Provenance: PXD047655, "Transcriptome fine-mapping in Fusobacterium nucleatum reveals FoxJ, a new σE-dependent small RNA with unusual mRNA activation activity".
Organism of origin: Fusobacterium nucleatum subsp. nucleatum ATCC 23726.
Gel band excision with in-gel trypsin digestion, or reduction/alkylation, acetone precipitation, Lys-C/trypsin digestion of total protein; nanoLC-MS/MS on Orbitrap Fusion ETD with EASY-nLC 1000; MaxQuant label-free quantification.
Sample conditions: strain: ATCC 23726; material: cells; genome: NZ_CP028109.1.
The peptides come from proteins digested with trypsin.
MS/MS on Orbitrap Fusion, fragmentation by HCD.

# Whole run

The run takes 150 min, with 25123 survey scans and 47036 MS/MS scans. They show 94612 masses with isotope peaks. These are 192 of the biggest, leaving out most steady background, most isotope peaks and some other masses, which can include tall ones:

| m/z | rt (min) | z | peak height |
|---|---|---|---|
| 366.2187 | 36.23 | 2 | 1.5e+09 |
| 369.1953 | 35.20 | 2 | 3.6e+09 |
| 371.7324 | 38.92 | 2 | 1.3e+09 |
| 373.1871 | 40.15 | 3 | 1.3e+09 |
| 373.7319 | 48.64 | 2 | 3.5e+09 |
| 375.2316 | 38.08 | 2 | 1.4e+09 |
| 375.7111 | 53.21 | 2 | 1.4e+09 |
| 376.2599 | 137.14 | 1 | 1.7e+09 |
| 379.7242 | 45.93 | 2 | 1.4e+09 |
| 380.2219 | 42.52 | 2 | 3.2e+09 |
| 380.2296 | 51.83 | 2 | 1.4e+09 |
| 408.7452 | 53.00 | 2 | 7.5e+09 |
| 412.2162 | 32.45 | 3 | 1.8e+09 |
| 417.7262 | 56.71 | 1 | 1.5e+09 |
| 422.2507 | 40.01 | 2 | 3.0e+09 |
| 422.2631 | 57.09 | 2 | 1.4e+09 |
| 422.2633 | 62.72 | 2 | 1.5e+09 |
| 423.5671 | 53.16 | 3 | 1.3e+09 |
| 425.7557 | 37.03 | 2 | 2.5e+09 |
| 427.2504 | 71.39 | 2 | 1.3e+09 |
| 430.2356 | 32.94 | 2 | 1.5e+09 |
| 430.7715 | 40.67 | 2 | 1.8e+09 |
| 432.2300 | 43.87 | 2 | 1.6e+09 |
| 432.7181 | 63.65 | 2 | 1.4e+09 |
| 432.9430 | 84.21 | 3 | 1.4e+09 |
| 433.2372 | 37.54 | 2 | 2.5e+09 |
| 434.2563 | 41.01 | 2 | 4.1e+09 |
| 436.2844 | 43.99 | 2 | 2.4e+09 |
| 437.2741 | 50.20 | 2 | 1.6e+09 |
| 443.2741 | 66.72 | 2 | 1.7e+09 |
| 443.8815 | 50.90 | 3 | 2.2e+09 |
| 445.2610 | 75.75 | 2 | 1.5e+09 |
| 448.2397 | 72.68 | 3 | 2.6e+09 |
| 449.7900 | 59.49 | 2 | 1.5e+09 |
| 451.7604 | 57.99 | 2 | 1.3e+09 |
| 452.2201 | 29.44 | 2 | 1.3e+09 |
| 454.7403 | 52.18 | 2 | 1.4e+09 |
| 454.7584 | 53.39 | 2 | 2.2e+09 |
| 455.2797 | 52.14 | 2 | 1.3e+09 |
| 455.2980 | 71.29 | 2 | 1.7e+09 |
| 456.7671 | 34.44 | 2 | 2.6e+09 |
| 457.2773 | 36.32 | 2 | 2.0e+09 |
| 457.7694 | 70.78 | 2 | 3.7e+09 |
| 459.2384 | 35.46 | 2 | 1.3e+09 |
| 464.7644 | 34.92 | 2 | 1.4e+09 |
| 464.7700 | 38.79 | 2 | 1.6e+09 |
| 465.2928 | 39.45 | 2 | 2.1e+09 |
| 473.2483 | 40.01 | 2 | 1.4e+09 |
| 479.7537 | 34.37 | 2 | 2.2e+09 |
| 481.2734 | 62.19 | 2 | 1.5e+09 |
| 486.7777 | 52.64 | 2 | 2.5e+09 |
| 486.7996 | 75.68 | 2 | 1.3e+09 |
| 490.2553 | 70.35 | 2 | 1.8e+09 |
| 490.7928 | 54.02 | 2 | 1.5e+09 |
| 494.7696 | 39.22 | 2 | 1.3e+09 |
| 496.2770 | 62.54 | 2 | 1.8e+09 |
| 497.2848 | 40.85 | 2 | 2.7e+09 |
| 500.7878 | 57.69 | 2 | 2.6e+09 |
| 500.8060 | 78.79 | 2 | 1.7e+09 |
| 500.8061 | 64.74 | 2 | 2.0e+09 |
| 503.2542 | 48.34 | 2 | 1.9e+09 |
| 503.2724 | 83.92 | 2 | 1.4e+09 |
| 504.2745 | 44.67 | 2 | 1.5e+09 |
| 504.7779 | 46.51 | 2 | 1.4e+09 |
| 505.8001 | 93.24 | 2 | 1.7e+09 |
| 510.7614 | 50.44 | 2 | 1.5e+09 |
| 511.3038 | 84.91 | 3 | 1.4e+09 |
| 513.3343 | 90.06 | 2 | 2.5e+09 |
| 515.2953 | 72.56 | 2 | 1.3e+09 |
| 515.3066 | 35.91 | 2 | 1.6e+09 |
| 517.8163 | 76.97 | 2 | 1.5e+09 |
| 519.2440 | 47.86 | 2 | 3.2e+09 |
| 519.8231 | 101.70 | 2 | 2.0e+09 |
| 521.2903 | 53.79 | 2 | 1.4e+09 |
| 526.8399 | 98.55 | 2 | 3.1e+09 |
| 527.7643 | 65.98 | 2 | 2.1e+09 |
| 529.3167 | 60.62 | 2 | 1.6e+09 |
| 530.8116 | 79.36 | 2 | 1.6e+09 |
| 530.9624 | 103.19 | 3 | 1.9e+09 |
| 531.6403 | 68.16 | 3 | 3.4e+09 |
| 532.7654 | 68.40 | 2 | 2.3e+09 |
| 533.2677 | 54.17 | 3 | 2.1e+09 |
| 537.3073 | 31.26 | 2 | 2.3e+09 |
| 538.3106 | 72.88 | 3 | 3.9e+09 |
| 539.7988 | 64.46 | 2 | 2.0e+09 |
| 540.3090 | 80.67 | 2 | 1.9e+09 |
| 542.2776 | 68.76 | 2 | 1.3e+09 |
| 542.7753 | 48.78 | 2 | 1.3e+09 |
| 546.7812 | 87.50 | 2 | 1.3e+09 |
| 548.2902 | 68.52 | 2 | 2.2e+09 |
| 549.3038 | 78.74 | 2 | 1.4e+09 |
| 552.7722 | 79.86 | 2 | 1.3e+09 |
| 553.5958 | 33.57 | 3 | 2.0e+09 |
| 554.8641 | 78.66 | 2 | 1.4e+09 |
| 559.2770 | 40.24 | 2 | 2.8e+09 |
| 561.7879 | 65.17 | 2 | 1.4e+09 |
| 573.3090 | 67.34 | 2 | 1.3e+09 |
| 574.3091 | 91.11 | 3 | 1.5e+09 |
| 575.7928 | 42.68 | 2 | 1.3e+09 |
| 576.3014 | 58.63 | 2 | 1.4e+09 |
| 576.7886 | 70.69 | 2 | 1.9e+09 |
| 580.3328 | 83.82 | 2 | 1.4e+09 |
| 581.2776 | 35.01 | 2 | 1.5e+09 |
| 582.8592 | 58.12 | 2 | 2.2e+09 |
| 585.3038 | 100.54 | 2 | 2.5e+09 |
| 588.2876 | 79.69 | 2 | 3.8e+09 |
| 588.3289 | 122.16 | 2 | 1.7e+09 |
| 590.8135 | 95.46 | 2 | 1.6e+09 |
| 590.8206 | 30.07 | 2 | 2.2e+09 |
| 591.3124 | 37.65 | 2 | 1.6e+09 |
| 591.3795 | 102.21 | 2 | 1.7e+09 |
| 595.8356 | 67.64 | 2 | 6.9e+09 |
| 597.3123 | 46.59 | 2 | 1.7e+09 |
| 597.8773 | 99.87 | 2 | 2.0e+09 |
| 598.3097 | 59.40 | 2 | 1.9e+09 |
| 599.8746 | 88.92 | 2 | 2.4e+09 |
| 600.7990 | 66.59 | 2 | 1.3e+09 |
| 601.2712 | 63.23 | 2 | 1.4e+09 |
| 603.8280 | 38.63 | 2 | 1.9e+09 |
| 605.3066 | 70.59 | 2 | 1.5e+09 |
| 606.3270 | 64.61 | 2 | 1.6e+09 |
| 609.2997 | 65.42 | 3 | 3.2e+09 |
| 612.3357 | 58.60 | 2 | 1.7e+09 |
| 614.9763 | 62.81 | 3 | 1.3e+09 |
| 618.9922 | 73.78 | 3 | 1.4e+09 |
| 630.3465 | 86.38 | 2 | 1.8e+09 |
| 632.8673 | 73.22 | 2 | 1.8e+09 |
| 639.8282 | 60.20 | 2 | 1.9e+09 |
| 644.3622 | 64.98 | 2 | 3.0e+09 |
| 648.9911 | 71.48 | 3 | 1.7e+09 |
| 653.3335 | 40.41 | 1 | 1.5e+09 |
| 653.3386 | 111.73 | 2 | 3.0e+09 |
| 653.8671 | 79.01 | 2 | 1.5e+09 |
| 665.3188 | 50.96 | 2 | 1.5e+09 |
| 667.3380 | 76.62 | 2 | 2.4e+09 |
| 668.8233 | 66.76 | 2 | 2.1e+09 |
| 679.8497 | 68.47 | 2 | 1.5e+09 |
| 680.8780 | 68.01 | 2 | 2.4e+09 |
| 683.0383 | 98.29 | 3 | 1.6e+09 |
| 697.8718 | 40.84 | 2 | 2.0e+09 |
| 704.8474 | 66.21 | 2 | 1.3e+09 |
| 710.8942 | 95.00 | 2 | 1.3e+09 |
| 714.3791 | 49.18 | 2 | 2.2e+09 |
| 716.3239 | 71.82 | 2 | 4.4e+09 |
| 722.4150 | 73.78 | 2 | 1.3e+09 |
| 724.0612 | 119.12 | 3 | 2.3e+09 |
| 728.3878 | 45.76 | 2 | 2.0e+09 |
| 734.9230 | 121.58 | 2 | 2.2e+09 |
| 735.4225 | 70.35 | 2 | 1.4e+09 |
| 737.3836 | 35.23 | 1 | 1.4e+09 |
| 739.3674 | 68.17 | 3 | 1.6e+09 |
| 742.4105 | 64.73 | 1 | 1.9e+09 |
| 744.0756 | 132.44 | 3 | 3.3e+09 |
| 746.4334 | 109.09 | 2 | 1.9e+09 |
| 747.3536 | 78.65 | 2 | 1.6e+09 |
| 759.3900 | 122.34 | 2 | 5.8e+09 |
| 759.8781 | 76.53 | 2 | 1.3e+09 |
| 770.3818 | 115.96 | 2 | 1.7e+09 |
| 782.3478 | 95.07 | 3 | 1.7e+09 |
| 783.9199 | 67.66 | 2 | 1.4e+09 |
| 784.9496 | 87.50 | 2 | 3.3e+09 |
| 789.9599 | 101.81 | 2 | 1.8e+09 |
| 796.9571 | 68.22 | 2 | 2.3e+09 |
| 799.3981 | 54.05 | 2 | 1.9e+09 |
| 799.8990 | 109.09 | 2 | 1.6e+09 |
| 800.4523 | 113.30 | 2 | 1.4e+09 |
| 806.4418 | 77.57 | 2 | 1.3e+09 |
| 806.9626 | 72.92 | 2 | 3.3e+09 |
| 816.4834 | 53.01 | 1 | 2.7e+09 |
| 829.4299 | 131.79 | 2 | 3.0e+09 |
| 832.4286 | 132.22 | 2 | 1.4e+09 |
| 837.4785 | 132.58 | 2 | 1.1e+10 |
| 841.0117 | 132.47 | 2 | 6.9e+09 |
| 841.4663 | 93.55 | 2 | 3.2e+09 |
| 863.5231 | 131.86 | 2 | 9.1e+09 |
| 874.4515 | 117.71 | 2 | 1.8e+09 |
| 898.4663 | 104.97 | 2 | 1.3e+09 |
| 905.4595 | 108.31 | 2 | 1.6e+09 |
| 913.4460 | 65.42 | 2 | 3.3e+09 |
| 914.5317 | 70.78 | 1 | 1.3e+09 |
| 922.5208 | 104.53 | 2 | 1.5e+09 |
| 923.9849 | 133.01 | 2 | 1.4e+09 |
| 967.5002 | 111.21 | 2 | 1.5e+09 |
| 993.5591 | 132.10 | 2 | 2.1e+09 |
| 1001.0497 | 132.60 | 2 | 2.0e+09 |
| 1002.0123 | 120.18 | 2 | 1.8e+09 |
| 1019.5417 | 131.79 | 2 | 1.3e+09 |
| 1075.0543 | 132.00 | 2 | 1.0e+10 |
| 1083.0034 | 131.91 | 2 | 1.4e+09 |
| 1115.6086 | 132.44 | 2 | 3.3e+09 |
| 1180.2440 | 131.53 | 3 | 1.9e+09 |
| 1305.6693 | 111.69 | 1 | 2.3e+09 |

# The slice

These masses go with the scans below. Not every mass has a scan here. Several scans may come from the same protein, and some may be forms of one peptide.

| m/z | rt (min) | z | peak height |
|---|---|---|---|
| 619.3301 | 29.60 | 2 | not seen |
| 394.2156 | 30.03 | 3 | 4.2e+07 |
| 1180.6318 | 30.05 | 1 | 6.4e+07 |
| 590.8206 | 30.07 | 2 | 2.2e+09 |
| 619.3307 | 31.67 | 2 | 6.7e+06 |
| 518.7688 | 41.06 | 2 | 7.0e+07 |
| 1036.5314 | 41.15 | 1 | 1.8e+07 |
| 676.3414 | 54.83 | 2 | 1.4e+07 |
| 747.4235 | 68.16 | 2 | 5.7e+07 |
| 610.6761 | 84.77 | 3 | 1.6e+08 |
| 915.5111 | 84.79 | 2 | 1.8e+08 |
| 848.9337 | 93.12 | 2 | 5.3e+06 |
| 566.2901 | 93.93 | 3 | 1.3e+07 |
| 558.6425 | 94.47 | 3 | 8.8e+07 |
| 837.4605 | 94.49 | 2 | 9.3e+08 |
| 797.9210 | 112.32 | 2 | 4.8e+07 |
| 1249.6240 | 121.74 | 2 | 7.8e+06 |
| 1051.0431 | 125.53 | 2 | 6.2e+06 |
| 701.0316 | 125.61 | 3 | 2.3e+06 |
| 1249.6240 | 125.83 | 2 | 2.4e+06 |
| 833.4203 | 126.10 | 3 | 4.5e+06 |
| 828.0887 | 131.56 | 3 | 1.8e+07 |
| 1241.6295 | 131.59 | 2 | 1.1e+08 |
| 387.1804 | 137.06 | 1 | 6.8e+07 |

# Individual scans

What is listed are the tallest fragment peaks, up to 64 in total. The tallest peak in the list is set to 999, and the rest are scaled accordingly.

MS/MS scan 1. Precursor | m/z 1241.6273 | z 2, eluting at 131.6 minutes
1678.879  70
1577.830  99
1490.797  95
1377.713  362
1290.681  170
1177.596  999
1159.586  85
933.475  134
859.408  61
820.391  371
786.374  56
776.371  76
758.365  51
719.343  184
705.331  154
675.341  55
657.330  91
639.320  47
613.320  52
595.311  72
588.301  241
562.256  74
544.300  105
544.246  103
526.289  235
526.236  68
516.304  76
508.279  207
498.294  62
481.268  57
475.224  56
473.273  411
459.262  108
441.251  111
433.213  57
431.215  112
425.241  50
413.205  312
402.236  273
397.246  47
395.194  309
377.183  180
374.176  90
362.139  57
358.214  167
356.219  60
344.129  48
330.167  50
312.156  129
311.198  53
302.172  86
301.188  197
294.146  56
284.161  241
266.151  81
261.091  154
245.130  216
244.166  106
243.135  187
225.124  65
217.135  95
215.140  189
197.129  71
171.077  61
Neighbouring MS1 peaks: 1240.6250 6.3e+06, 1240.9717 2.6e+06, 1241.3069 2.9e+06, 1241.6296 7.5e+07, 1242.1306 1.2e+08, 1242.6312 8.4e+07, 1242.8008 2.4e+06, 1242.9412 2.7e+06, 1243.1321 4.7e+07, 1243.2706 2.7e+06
Fragment assignments: 215.14 [a2], 217.14 [PF-CO internal], 225.12 [b2-H2O], 243.14 [b2], 244.17 [y2], 245.13 [PF internal], 261.09 [ME internal], 284.16 [y3-NH3], 301.19 [y3], 302.17 [a3], 312.16 [b3-H2O], 330.17 [b3], 344.13 [MET-H2O internal], 358.21 [LPF internal], 362.14 [MET internal], 374.18 [LME internal], 402.24 [y4], 413.21 [b4-H2O], 431.22 [b4], 433.21 [STLM internal], 459.26 [PFIT internal], 473.27 [y5], 475.22 [TLME internal], 516.30 [a5], 526.29 [b5-H2O], 544.30 [b5], 588.30 [y6], 657.33 [b6-H2O], 675.34 [b6], 705.33 [PFITMD internal], 719.34 [y7], 786.37 [b7-H2O], 820.39 [y8], 933.48 [y9], 1159.59 [y11-H2O], 1177.60 [y11], 1290.68 [y12], 1377.71 [y13], 1490.80 [y14], 1577.83 [y15], 1678.88 [y16]
Best match: ELSTLMETSISLPFITMDATGPK
Certainty: 99%
Protein: Chaperone protein DnaK (dnaK, Q8RH05)

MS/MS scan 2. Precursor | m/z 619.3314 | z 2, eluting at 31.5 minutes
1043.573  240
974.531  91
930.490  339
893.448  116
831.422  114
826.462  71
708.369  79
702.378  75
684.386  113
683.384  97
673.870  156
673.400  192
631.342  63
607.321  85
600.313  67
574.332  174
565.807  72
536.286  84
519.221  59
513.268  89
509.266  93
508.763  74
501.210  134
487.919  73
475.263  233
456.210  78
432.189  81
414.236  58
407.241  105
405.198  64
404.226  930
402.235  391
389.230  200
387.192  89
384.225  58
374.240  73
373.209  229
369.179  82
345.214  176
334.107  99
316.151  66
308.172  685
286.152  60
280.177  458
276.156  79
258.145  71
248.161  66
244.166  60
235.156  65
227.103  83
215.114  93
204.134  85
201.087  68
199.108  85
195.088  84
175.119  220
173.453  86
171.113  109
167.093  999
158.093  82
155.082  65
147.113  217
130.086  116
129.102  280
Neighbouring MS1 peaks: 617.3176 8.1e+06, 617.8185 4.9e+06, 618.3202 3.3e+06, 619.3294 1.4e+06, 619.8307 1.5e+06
Fragment assignments: 129.10 [y1-H2O], 130.09 [y1-NH3], 147.11 [y1], 155.08 [GP internal], 167.09 [a1], 171.11 [PT-CO internal], 199.11 [PT internal], 201.09 [EA internal], 248.16 [y2], 280.18 [a2], 308.17 [b2], 345.21 [y3], 384.23 [y4-H2O], 389.23 [b3-H2O], 402.24 [y4], 407.24 [b3], 513.27 [y5-NH3], 536.29 [b4], 607.32 [b5], 631.34 [y6], 702.38 [y7], 708.37 [b6], 831.42 [y8], 893.45 [b8], 930.49 [y9], 1043.57 [y10]
Best match: H[Carbamidomethyl]LVEATQGPTK
Certainty: 85%
Protein: Chaperone protein DnaK (dnaK, Q8RH05)

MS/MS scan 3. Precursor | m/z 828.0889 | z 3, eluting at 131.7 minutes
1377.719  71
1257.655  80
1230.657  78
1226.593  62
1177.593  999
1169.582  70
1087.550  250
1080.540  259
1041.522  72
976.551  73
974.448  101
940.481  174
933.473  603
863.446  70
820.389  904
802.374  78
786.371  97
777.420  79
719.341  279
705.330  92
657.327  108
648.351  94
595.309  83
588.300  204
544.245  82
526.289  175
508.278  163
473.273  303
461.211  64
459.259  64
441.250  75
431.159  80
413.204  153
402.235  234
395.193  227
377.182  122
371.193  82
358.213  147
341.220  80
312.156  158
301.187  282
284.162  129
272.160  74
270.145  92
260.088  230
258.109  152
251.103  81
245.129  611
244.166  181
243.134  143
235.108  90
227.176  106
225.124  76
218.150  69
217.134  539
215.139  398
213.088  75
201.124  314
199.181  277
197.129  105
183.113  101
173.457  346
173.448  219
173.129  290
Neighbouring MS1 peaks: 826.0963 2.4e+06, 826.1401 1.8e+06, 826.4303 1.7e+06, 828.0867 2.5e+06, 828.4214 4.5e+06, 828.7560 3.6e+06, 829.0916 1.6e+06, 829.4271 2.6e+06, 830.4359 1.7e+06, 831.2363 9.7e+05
The same neutral mass as scan 1, at another charge and at about the same time. Shared peaks include that scan's y4, y5, y6, y7, y8, y9, y11 and y13.
Fragment assignments: 173.13 [LS-CO internal], 183.11 [LS-H2O internal], 201.12 [LS internal], 215.14 [a2], 217.13 [PF-CO internal], 225.12 [b2-H2O], 243.13 [b2], 244.17 [y2], 245.13 [PF internal], 284.16 [y3-NH3], 301.19 [y3], 312.16 [b3-H2O], 358.21 [LPF internal], 402.24 [y4], 413.20 [b4-H2O], 459.26 [PFIT internal], 473.27 [y5], 526.29 [b5-H2O], 588.30 [y6], 657.33 [b6-H2O], 705.33 [PFITMD internal], 719.34 [y7], 786.37 [b7-H2O], 802.37 [y8-H2O], 820.39 [y8], 933.47 [y9], 974.45 [b9-H2O], 1080.54 [y10], 1177.59 [y11], 1377.72 [y13]
Best match: ELSTLMETSISLPFITMDATGPK
Certainty: 99%
Protein: Chaperone protein DnaK (dnaK, Q8RH05)

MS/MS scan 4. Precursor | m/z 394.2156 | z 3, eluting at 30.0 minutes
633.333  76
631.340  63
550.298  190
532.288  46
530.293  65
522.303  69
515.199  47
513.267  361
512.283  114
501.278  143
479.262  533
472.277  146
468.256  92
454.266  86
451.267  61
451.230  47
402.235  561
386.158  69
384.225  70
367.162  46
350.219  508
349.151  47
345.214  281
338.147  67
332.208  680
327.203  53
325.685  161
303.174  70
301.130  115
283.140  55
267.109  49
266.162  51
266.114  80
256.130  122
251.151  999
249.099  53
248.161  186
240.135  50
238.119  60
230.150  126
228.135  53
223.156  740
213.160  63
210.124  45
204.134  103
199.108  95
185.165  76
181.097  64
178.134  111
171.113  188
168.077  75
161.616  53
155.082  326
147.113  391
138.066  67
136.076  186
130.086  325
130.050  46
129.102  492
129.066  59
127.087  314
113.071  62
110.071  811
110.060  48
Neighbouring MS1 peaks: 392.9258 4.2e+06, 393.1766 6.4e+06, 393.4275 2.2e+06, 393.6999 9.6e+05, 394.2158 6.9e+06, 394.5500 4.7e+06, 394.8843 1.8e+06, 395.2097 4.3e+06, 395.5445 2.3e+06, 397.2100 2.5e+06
Compared with scan 2, this peptide measures about 57.02 Da lighter. Shared peaks include scan 2's y1, y2, y3, y4 and y6. Moved by the same mass: scan 2's b2 to 251.15, b3 to 350.22, b4 to 479.26, b5 to 550.30.
Fragment assignments: 110.07 [H immonium], 127.09 [GP-CO internal], 129.10 [y1-H2O], 130.09 [y1-NH3], 147.11 [y1], 155.08 [GP internal], 171.11 [PT-CO internal], 181.10 [PT-H2O internal], 185.17 [LV-CO internal], 199.11 [PT internal], 213.16 [LV internal], 223.16 [a2], 230.15 [y2-H2O], 238.12 [GPT-H2O internal], 240.14 [b4^2+], 248.16 [y2], 251.15 [b2], 256.13 [GPT internal], 283.14 [QGP internal], 327.20 [y3-H2O], 332.21 [b3-H2O], 345.21 [y3], 350.22 [b3], 384.23 [y4-H2O], 402.24 [y4], 451.27 [a4], 479.26 [b4], 512.28 [y5-H2O], 513.27 [y5-NH3], 522.30 [a5], 530.29 [y5], 532.29 [b5-H2O], 550.30 [b5], 631.34 [y6], 633.33 [b6-H2O]
Best match: HLVEATQGPTK
Certainty: 99%
Protein: Chaperone protein DnaK (dnaK, Q8RH05)

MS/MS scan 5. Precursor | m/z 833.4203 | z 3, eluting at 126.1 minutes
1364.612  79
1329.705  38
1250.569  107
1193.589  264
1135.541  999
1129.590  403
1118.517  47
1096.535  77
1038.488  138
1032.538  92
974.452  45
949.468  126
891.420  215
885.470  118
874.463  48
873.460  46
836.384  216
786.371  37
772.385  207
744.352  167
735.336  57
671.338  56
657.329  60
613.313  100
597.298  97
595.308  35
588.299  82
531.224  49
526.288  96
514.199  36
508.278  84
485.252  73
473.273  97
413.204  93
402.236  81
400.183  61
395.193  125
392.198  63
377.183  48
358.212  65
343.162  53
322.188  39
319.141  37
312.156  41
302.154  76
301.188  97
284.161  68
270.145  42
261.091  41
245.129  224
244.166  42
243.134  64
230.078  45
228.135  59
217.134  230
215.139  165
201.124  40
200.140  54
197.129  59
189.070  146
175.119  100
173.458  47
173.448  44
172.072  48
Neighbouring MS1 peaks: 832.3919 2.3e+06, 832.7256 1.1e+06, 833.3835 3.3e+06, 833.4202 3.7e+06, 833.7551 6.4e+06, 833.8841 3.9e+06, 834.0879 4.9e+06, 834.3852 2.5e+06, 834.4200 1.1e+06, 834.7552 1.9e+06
Relative to scan 3, this peptide measures about 15.99 Da heavier. The peaks in common include that scan's b2, y2, y3, y4, y5 and y6. Shifted by that mass: scan 3's y7 to 735.34, y8 to 836.38, y9 to 949.47, y10 to 1096.54, y11 to 1193.59.
Fragment assignments: 215.14 [a2], 228.14 [y5-H2O^2+], 243.13 [b2], 244.17 [y2], 284.16 [y3-NH3], 301.19 [y3], 312.16 [b3-H2O], 358.21 [LPF internal], 402.24 [y4], 413.20 [b4-H2O], 473.27 [y5], 526.29 [b5-H2O], 588.30 [y6], 597.30 [y11^2+], 657.33 [b6-H2O], 671.34 [y7-CH4SO], 735.34 [y7], 772.39 [y8-CH4SO], 786.37 [b7-H2O], 836.38 [y8], 885.47 [y9-CH4SO], 949.47 [y9], 974.45 [b9-H2O], 1032.54 [y10-CH4SO], 1096.54 [y10], 1129.59 [y11-CH4SO], 1193.59 [y11], 1329.71 [y13-CH4SO]
Best match: ELSTLMETSISLPFITM[Oxidation]DATGPK
Certainty: 99%
Protein: Chaperone protein DnaK (dnaK, Q8RH05)

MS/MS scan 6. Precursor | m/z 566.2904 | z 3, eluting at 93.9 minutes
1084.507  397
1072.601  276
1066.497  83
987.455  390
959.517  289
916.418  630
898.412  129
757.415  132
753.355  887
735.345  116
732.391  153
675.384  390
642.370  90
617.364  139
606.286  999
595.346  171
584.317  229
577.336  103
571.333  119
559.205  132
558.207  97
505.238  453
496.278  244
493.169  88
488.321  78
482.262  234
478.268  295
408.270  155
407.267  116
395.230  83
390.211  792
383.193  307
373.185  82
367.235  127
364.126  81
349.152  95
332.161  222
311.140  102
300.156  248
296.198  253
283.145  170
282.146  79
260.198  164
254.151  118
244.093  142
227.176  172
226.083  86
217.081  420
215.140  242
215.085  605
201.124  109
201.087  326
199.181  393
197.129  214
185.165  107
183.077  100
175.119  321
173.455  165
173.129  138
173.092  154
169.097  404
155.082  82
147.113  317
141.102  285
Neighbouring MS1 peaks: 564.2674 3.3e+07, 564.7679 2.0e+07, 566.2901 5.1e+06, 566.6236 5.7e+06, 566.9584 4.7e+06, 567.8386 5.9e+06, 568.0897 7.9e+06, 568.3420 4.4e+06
Fragment assignments: 141.10 [PA-CO internal], 169.10 [PA internal], 173.09 [a2], 173.13 [TV-CO internal], 175.12 [y1], 183.08 [b2-H2O], 197.13 [VP internal], 201.09 [b2], 201.12 [TV internal], 215.14 [IT internal], 217.08 [TD internal], 282.15 [b3-H2O], 283.15 [YF-CO internal], 300.16 [b3], 311.14 [YF internal], 332.16 [PAY internal], 373.19 [y3-NH3], 390.21 [y3], 395.23 [b4-H2O], 496.28 [b5-H2O], 505.24 [y4], 595.35 [b6-H2O], 606.29 [y5], 735.35 [y6-H2O], 753.36 [y6], 898.41 [y7-H2O], 916.42 [y7], 987.46 [y8], 1066.50 [y9-H2O], 1084.51 [y9]
Best match: EAVITVPAYFTDSQR
Certainty: 99%
Protein: Chaperone protein DnaK (dnaK, Q8RH05)

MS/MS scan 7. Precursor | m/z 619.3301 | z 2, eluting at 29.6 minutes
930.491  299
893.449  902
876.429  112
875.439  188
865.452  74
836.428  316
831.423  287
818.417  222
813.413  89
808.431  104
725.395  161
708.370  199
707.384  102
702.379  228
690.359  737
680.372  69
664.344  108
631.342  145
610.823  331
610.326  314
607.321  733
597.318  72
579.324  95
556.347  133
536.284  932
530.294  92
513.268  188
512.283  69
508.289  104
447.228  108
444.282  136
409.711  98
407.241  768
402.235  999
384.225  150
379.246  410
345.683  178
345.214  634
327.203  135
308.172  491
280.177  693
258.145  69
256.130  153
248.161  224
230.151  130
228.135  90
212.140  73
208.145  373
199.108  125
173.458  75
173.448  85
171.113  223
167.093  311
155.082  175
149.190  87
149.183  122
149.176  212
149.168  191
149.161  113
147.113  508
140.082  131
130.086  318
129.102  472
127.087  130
Fragment assignments: 127.09 [GP-CO internal], 129.10 [y1-H2O], 130.09 [y1-NH3], 147.11 [y1], 155.08 [GP internal], 167.09 [a1], 171.11 [PT-CO internal], 199.11 [PT internal], 230.15 [y2-H2O], 248.16 [y2], 256.13 [GPT internal], 280.18 [a2], 308.17 [b2], 327.20 [y3-H2O], 345.21 [y3], 345.68 [b6-H2O^2+], 379.25 [a3], 384.23 [y4-H2O], 402.24 [y4], 407.24 [b3], 409.71 [b7-H2O^2+], 447.23 [b8^2+], 508.29 [a4], 512.28 [y5-H2O], 513.27 [y5-NH3], 530.29 [y5], 536.28 [b4], 579.32 [a5], 607.32 [b5], 610.33 [p-H2O^2+], 610.82 [p-NH3^2+], 631.34 [y6], 680.37 [a6], 690.36 [b6-H2O], 702.38 [y7], 708.37 [b6], 808.43 [a7], 813.41 [y8-H2O], 818.42 [b7-H2O], 831.42 [y8], 836.43 [b7], 865.45 [a8], 875.44 [b8-H2O], 876.43 [b8-NH3], 893.45 [b8], 930.49 [y9]
Best match: H[Carbamidomethyl]LVEATQGPTK
Certainty: 35%
Next best: [Carbamidomethyl]-HLVEATQGPTK [35%]
The fragments leave the site open.
Protein: Chaperone protein DnaK (dnaK, Q8RH05), if the peptide is right

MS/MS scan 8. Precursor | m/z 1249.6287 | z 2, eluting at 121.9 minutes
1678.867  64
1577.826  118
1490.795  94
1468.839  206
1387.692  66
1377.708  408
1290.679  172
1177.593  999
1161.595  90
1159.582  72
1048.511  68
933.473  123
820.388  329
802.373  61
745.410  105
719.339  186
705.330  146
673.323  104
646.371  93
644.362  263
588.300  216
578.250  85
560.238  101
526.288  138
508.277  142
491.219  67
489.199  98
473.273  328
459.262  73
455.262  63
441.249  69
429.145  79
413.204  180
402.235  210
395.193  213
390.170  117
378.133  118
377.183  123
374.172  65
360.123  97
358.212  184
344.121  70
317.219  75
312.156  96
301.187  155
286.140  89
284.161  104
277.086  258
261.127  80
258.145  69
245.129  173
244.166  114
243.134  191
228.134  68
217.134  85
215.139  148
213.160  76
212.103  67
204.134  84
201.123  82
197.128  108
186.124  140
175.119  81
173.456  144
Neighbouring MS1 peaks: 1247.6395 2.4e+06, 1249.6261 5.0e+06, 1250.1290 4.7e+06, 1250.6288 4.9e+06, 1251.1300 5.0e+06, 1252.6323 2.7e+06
The same neutral mass as scan 5, in a different charge state, but 4 min earlier. A modification may sit on another residue here, which would move the fragments between the two sites. The peaks in common include scan 5's b2, y2, y3, y4, y5 and y6.
Fragment assignments: 201.12 [LS internal], 215.14 [a2], 217.13 [PF-CO internal], 243.13 [b2], 244.17 [y2], 245.13 [PF internal], 261.13 [LM[Oxidation] internal], 277.09 [M[Oxidation]E internal], 284.16 [y3-NH3], 301.19 [y3], 312.16 [b3-H2O], 358.21 [LPF internal], 360.12 [M[Oxidation]ET-H2O internal], 378.13 [M[Oxidation]ET internal], 390.17 [LM[Oxidation]E internal], 402.24 [y4], 413.20 [b4-H2O], 455.26 [y5-H2O], 459.26 [PFIT internal], 473.27 [y5], 491.22 [TLM[Oxidation]E internal], 526.29 [b5-H2O], 588.30 [y6], 673.32 [b6-H2O], 705.33 [PFITMD internal], 719.34 [y7], 802.37 [b7-H2O], 933.47 [y9], 1159.58 [y11-H2O], 1177.59 [y11], 1290.68 [y12], 1377.71 [y13], 1490.80 [y14], 1577.83 [y15], 1678.87 [b15]
Best match: ELSTLM[Oxidation]ETSISLPFITMDATGPK
Certainty: 99%
Protein: Chaperone protein DnaK (dnaK, Q8RH05)

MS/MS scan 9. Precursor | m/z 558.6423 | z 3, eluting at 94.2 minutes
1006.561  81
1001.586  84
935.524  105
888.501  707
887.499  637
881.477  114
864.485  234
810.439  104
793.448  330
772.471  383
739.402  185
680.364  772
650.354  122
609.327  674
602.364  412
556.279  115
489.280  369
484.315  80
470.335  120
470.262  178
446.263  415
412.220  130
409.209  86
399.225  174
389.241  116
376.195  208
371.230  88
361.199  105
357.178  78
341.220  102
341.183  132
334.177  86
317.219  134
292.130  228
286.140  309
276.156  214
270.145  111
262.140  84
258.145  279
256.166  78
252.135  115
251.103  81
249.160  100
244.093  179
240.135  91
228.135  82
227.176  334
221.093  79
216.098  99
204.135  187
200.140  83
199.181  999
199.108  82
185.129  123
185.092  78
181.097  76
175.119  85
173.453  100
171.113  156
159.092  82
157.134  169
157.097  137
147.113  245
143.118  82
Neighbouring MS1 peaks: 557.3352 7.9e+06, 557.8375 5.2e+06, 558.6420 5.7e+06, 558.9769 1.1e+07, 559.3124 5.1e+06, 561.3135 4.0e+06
Fragment assignments: 143.12 [GL-CO internal], 147.11 [y1], 157.13 [AL-CO internal], 171.11 [GL internal], 181.10 [PT-H2O internal], 185.13 [AL internal], 199.11 [PT internal], 199.18 [a2], 200.14 [IN-CO internal], 216.10 [NE-CO internal], 221.09 [YG internal], 227.18 [b2], 228.14 [IN internal], 244.09 [NE internal], 252.14 [PTA-H2O internal], 256.17 [AAL internal], 258.15 [y2-H2O], 270.15 [PTA internal], 276.16 [y2], 292.13 [AYG internal], 334.18 [YGL internal], 341.18 [PTAA internal], 341.22 [b3], 357.18 [INE internal], 371.23 [y3-H2O], 389.24 [y3], 412.22 [PTAAA internal], 446.26 [y4], 470.26 [b4], 609.33 [y5], 650.35 [b6-H2O], 680.36 [y6], 739.40 [b7], 793.45 [y7], 810.44 [b8], 864.49 [y8], 881.48 [b9], 935.52 [y9], 1006.56 [y10]
Best match: IINEPTAAALAYGLEK
Certainty: 99%
Protein: Chaperone protein DnaK (dnaK, Q8RH05)
Likely also present: LLDGLILSGGR, charge 2, m/z 557.34; its peaks: 175.12 [y1], 376.20 [y4], 399.23 [b4], 489.28 [y5], 602.36 [y6], 772.47 [y8], 887.50 [y9]

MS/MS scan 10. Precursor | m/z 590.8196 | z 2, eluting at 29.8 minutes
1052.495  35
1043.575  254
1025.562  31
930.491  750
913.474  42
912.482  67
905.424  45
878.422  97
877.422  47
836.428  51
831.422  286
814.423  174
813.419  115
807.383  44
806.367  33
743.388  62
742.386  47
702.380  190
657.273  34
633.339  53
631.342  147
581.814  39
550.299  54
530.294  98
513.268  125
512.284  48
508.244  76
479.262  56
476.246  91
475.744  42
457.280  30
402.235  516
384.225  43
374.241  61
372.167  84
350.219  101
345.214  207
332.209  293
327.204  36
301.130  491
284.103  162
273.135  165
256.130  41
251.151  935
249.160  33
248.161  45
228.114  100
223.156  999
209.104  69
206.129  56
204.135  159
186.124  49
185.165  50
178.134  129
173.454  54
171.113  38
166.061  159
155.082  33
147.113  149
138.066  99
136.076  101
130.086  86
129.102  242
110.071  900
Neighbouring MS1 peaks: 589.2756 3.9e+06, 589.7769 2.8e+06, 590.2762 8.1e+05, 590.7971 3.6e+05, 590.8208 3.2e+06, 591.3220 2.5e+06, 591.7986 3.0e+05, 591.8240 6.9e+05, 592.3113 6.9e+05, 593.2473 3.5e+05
The same neutral mass as scan 4, in a different charge state and at about the same time. Shared peaks include that scan's b4, b5, y1, y2, y3, y4, y5 and y6.
Fragment assignments: 110.07 [H immonium], 129.10 [y1-H2O], 130.09 [y1-NH3], 147.11 [y1], 155.08 [GP internal], 223.16 [a2], 248.16 [y2], 251.15 [b2], 256.13 [GPT internal], 327.20 [y3-H2O], 332.21 [b3-H2O], 345.21 [y3], 350.22 [b3], 384.23 [y4-H2O], 402.24 [y4], 479.26 [b4], 512.28 [y5-H2O], 513.27 [y5-NH3], 530.29 [y5], 550.30 [b5], 581.81 [p-H2O^2+], 631.34 [y6], 633.34 [b6-H2O], 702.38 [y7], 813.42 [y8-H2O], 831.42 [y8], 836.43 [b8], 912.48 [y9-H2O], 930.49 [y9], 1025.56 [y10-H2O], 1043.58 [y10]
Best match: HLVEATQGPTK
Certainty: 99%
Protein: Chaperone protein DnaK (dnaK, Q8RH05)

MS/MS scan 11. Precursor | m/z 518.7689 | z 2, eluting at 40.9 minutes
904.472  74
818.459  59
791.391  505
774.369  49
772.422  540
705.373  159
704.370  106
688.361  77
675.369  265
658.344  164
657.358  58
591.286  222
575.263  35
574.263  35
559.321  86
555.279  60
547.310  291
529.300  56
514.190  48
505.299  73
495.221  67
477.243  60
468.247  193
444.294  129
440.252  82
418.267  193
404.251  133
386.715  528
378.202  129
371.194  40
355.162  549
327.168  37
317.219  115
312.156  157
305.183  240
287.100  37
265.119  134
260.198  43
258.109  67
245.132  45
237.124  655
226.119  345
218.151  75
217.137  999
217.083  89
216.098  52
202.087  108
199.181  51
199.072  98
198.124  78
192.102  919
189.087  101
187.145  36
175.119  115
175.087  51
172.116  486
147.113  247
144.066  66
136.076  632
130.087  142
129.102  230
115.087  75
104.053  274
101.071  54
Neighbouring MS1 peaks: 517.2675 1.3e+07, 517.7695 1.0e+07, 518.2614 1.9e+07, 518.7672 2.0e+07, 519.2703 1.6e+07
Fragment assignments: 101.07 [Q immonium], 129.10 [y1-H2O], 130.09 [y1-NH3], 136.08 [Y immonium], 147.11 [y1], 218.15 [y2], 237.12 [a2], 265.12 [b2], 305.18 [y3], 327.17 [TPQ internal], 355.16 [PQE internal], 371.19 [QEI internal], 378.20 [y7-NH3^2+], 386.72 [y7^2+], 418.27 [y4], 468.25 [PQEI internal], 529.30 [y5-H2O], 547.31 [y5], 555.28 [PQEIS internal], 657.36 [y6-H2O], 658.34 [y6-NH3], 675.37 [y6], 772.42 [y7]
Best match: YTPQEISAK
Certainty: 99%
Protein: Chaperone protein DnaK (dnaK, Q8RH05)

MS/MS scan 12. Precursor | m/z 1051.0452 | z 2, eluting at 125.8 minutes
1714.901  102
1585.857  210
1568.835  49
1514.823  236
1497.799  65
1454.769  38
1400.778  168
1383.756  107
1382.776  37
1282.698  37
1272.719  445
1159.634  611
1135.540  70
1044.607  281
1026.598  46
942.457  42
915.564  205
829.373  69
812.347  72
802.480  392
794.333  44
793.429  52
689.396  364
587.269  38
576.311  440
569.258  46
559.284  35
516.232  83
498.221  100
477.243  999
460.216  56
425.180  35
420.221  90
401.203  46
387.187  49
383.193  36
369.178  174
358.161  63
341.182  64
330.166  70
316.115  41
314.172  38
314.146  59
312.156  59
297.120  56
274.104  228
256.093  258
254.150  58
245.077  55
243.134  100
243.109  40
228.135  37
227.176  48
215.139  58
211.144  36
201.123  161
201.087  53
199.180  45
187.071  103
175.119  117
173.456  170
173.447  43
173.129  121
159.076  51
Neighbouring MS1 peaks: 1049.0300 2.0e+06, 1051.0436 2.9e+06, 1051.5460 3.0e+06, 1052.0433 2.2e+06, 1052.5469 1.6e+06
Fragment assignments: 159.08 [a2], 173.13 [SL-CO internal], 175.12 [y1], 187.07 [b2], 199.18 [IL-CO internal], 201.09 [EA internal], 201.12 [SL internal], 215.14 [LE-CO internal], 227.18 [IL internal], 243.11 [NQ internal], 243.13 [LE internal], 245.08 [DE internal], 256.09 [b3-H2O], 274.10 [b3], 312.16 [SLE-H2O internal], 314.15 [ANQ internal], 314.17 [LEA internal], 330.17 [SLE internal], 358.16 [IDE internal], 369.18 [b4-H2O], 387.19 [b4], 401.20 [ASLE internal], 420.22 [y4], 460.22 [y5-NH3], 477.24 [y5], 498.22 [b5-H2O], 516.23 [b5], 559.28 [y6-NH3], 569.26 [b6-H2O], 576.31 [y6], 587.27 [b6], 689.40 [y7], 793.43 [y15^2+], 802.48 [y8], 812.35 [b8-NH3], 829.37 [b8], 915.56 [y9], 942.46 [b9], 1026.60 [y10-H2O], 1044.61 [y10], 1159.63 [y11], 1272.72 [y12], 1382.78 [y13-H2O], 1383.76 [y13-NH3], 1400.78 [y13], 1497.80 [y14-NH3], 1514.82 [y14], 1568.84 [y15-NH3], 1585.86 [y15], 1714.90 [y16]
Best match: DASLEANQIDEILLVGGSTR
Certainty: 99%
Protein: Chaperone protein DnaK (dnaK, Q8RH05)

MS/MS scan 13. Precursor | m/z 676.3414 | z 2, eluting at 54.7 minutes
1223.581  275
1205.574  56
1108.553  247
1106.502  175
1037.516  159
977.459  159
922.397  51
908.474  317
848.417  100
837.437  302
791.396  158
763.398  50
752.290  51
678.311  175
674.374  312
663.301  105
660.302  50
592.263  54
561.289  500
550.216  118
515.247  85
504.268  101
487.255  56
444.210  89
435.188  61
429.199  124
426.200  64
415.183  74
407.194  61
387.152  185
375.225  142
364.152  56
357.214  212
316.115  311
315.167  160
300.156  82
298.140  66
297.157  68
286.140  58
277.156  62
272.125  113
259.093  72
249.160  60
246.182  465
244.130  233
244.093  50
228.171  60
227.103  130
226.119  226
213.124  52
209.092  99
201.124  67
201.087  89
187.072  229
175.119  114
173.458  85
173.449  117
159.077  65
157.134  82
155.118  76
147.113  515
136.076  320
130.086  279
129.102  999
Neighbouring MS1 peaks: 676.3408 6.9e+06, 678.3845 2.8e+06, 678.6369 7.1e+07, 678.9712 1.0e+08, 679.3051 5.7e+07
Fragment assignments: 129.10 [y1-H2O], 130.09 [y1-NH3], 136.08 [Y immonium], 147.11 [y1], 159.08 [DA-CO internal], 187.07 [DA internal], 201.09 [AE internal], 226.12 [b2-H2O], 227.10 [b2-NH3], 228.17 [y2-H2O], 244.13 [b2], 246.18 [y2], 249.16 [YL-CO internal], 259.09 [EE internal], 272.13 [AEA internal], 277.16 [YL internal], 297.16 [b3-H2O], 298.14 [b3-NH3], 300.16 [LGE internal], 315.17 [b3], 316.12 [DAE internal], 357.21 [y3-H2O], 364.15 [EAY internal], 375.23 [y3], 387.15 [DAEA internal], 415.18 [GEEV internal], 426.20 [b4-H2O], 429.20 [LGEE internal], 435.19 [AEAY internal], 444.21 [b4], 487.26 [a5], 504.27 [y4], 515.25 [b5], 561.29 [y5], 660.30 [b6-H2O], 674.37 [y6], 678.31 [b6], 763.40 [a7], 791.40 [b7], 837.44 [y7], 848.42 [b8], 908.47 [y8], 977.46 [b9], 1037.52 [y9], 1106.50 [b10], 1108.55 [y10], 1205.57 [b11], 1223.58 [y11]
Best match: KDAEAYLGEEVK
Certainty: 99%
Protein: Chaperone protein DnaK (dnaK, Q8RH05)

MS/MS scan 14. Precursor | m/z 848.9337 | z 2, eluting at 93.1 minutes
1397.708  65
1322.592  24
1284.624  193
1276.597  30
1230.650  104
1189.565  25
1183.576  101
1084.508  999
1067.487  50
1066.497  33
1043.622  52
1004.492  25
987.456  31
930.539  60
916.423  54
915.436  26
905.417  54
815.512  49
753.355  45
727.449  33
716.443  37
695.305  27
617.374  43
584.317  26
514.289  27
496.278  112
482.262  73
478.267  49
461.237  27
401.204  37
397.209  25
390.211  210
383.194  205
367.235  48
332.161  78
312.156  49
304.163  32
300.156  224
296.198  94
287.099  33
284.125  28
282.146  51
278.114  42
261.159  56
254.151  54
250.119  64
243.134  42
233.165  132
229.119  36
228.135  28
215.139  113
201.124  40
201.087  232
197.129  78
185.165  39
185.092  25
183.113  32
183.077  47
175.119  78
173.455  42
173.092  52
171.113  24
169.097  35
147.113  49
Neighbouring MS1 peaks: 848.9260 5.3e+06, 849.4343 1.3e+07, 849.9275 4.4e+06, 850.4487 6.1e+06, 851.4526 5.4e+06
Same neutral mass as scan 6, in a different charge state. Recurring here: that scan's b2, b3, y1, y3, y6, y7, y8 and y9.
Fragment assignments: 169.10 [PA internal], 171.11 [AV internal], 173.09 [a2], 175.12 [y1], 183.08 [b2-H2O], 183.11 [TV-H2O internal], 197.13 [VP internal], 201.09 [b2], 201.12 [TV internal], 215.14 [IT internal], 282.15 [b3-H2O], 300.16 [b3], 332.16 [PAY internal], 390.21 [y3], 496.28 [b5-H2O], 514.29 [b5], 695.31 [PAYFTD internal], 753.36 [y6], 916.42 [y7], 987.46 [y8], 1066.50 [y9-H2O], 1067.49 [y9-NH3], 1084.51 [y9], 1183.58 [y10], 1284.62 [y11], 1397.71 [y12]
Best match: EAVITVPAYFTDSQR
Certainty: 99%
Protein: Chaperone protein DnaK (dnaK, Q8RH05)

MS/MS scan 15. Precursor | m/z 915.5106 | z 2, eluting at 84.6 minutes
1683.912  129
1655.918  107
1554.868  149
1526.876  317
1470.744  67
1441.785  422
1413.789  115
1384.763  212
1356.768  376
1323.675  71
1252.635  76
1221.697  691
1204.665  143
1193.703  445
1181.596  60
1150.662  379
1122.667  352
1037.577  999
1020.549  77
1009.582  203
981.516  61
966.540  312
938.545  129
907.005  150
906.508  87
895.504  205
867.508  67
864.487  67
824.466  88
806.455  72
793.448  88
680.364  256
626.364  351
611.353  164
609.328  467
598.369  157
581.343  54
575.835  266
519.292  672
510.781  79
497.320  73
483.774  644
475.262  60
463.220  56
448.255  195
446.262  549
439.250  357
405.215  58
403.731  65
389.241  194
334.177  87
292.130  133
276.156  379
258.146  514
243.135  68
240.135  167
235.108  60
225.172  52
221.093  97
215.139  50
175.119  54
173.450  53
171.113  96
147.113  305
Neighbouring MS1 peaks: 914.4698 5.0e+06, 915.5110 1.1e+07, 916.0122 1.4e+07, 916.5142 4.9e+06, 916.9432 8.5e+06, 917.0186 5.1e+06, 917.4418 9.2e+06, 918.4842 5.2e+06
Against scan 9, the neutral mass is about 156.10 Da heavier. Shared peaks include that scan's y1, y2, y3, y4, y5, y6, y7 and y8. Moved by the same mass: scan 9's b3 to 497.32 (b4 here), b4 to 626.36 (b5 here), b7 to 895.50 (b8 here), b8 to 966.54 (b9 here), b9 to 1037.58 (b10 here).
Fragment assignments: 147.11 [y1], 171.11 [GL internal], 215.14 [LE-CO internal], 221.09 [YG internal], 235.11 [AY internal], 243.14 [LE internal], 258.15 [y2-H2O], 276.16 [y2], 292.13 [AYG internal], 334.18 [YGL internal], 389.24 [y3], 405.22 [LAYG internal], 439.25 [b8-H2O^2+], 446.26 [y4], 448.26 [b8^2+], 463.22 [YGLE internal], 475.26 [b9-NH3^2+], 483.77 [b9^2+], 497.32 [b4], 510.78 [b10-NH3^2+], 519.29 [b10^2+], 575.84 [b11^2+], 598.37 [a5], 609.33 [y5], 611.35 [b12^2+], 626.36 [b5], 680.36 [y6], 793.45 [y7], 806.46 [b7-H2O], 824.47 [b7], 864.49 [y8], 867.51 [a8], 895.50 [b8], 906.51 [p-H2O^2+], 907.01 [p-NH3^2+], 938.55 [a9], 966.54 [b9], 1009.58 [a10], 1020.55 [b10-NH3], 1037.58 [b10], 1122.67 [a11], 1150.66 [b11], 1193.70 [a12], 1204.67 [y12], 1221.70 [b12], 1356.77 [a13], 1384.76 [b13], 1413.79 [a14], 1441.79 [b14], 1526.88 [a15], 1554.87 [b15], 1655.92 [y16-H2O], 1683.91 [b16]
Best match: RIINEPTAAALAYGLEK
Certainty: 99%
Protein: Chaperone protein DnaK (dnaK, Q8RH05)

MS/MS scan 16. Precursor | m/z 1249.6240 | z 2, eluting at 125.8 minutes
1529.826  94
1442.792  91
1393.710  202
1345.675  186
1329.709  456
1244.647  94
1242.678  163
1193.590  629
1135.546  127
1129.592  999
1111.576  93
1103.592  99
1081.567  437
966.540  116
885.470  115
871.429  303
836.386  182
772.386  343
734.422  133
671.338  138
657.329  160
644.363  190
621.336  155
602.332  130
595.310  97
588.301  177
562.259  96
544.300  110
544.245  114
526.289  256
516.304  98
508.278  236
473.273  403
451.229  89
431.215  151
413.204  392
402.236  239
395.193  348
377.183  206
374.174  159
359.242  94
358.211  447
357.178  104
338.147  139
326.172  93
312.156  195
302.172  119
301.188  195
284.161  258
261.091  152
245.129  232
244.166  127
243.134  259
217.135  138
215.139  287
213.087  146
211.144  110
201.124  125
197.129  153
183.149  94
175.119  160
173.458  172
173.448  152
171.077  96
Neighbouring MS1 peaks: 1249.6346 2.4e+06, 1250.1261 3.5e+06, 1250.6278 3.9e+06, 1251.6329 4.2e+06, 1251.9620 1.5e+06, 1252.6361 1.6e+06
The same neutral mass as scan 5, in a different charge state and at about the same time. The peaks in common include that scan's b2, y2, y3, y4, y5, y6, y8 and y11.
Fragment assignments: 215.14 [a2], 243.13 [b2], 244.17 [y2], 284.16 [y3-NH3], 301.19 [y3], 302.17 [a3], 312.16 [b3-H2O], 358.21 [LPF internal], 374.17 [LME internal], 402.24 [y4], 413.20 [b4-H2O], 431.22 [b4], 473.27 [y5], 516.30 [a5], 526.29 [b5-H2O], 544.30 [b5], 588.30 [y6], 657.33 [b6-H2O], 671.34 [y7-CH4SO], 772.39 [y8-CH4SO], 836.39 [y8], 885.47 [y9-CH4SO], 1129.59 [y11-CH4SO], 1193.59 [y11], 1242.68 [y12-CH4SO], 1329.71 [y13-CH4SO], 1393.71 [y13], 1442.79 [y14-CH4SO], 1529.83 [y15-CH4SO]
Best match: ELSTLMETSISLPFITM[Oxidation]DATGPK
Certainty: 99%
Protein: Chaperone protein DnaK (dnaK, Q8RH05)

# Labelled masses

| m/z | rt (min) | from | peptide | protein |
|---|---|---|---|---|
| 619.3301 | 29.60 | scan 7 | H[Carbamidomethyl]LVEATQGPTK (only a guess) | dnaK, if the peptide is right |
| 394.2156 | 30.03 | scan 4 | HLVEATQGPTK | dnaK |
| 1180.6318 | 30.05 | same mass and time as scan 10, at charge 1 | HLVEATQGPTK | dnaK |
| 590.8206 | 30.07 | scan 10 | HLVEATQGPTK | dnaK |
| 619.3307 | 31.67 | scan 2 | H[Carbamidomethyl]LVEATQGPTK | dnaK |
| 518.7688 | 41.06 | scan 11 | YTPQEISAK | dnaK |
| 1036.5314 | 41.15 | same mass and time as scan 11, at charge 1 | YTPQEISAK | dnaK |
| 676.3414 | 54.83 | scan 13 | KDAEAYLGEEVK | dnaK |
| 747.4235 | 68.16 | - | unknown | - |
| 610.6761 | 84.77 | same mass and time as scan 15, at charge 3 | RIINEPTAAALAYGLEK | dnaK |
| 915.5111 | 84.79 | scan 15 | RIINEPTAAALAYGLEK | dnaK |
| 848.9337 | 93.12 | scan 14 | EAVITVPAYFTDSQR | dnaK |
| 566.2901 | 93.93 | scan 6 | EAVITVPAYFTDSQR | dnaK |
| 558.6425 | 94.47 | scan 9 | IINEPTAAALAYGLEK | dnaK |
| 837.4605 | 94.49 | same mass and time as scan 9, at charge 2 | IINEPTAAALAYGLEK | dnaK |
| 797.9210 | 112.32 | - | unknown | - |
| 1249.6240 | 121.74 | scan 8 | ELSTLM[Oxidation]ETSISLPFITMDATGPK | dnaK |
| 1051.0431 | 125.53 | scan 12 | DASLEANQIDEILLVGGSTR | dnaK |
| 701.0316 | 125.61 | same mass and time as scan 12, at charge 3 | DASLEANQIDEILLVGGSTR | dnaK |
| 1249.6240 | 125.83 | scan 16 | ELSTLMETSISLPFITM[Oxidation]DATGPK | dnaK |
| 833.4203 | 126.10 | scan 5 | ELSTLMETSISLPFITM[Oxidation]DATGPK | dnaK |
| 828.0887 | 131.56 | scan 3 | ELSTLMETSISLPFITMDATGPK | dnaK |
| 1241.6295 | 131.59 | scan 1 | ELSTLMETSISLPFITMDATGPK | dnaK |
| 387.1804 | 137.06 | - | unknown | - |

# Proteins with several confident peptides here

- Scans 1, 2, 3, 4, 5, 6, 8, 9, 10, 11, 12, 13, 14, 15 and 16: 8 peptides of Chaperone protein DnaK (dnaK, Q8RH05). These scans cover residues 86-94, 101-127, 143-159, 243-265, 282-292 and 297-316 of its 607 residues. Scan 7 may belong here too.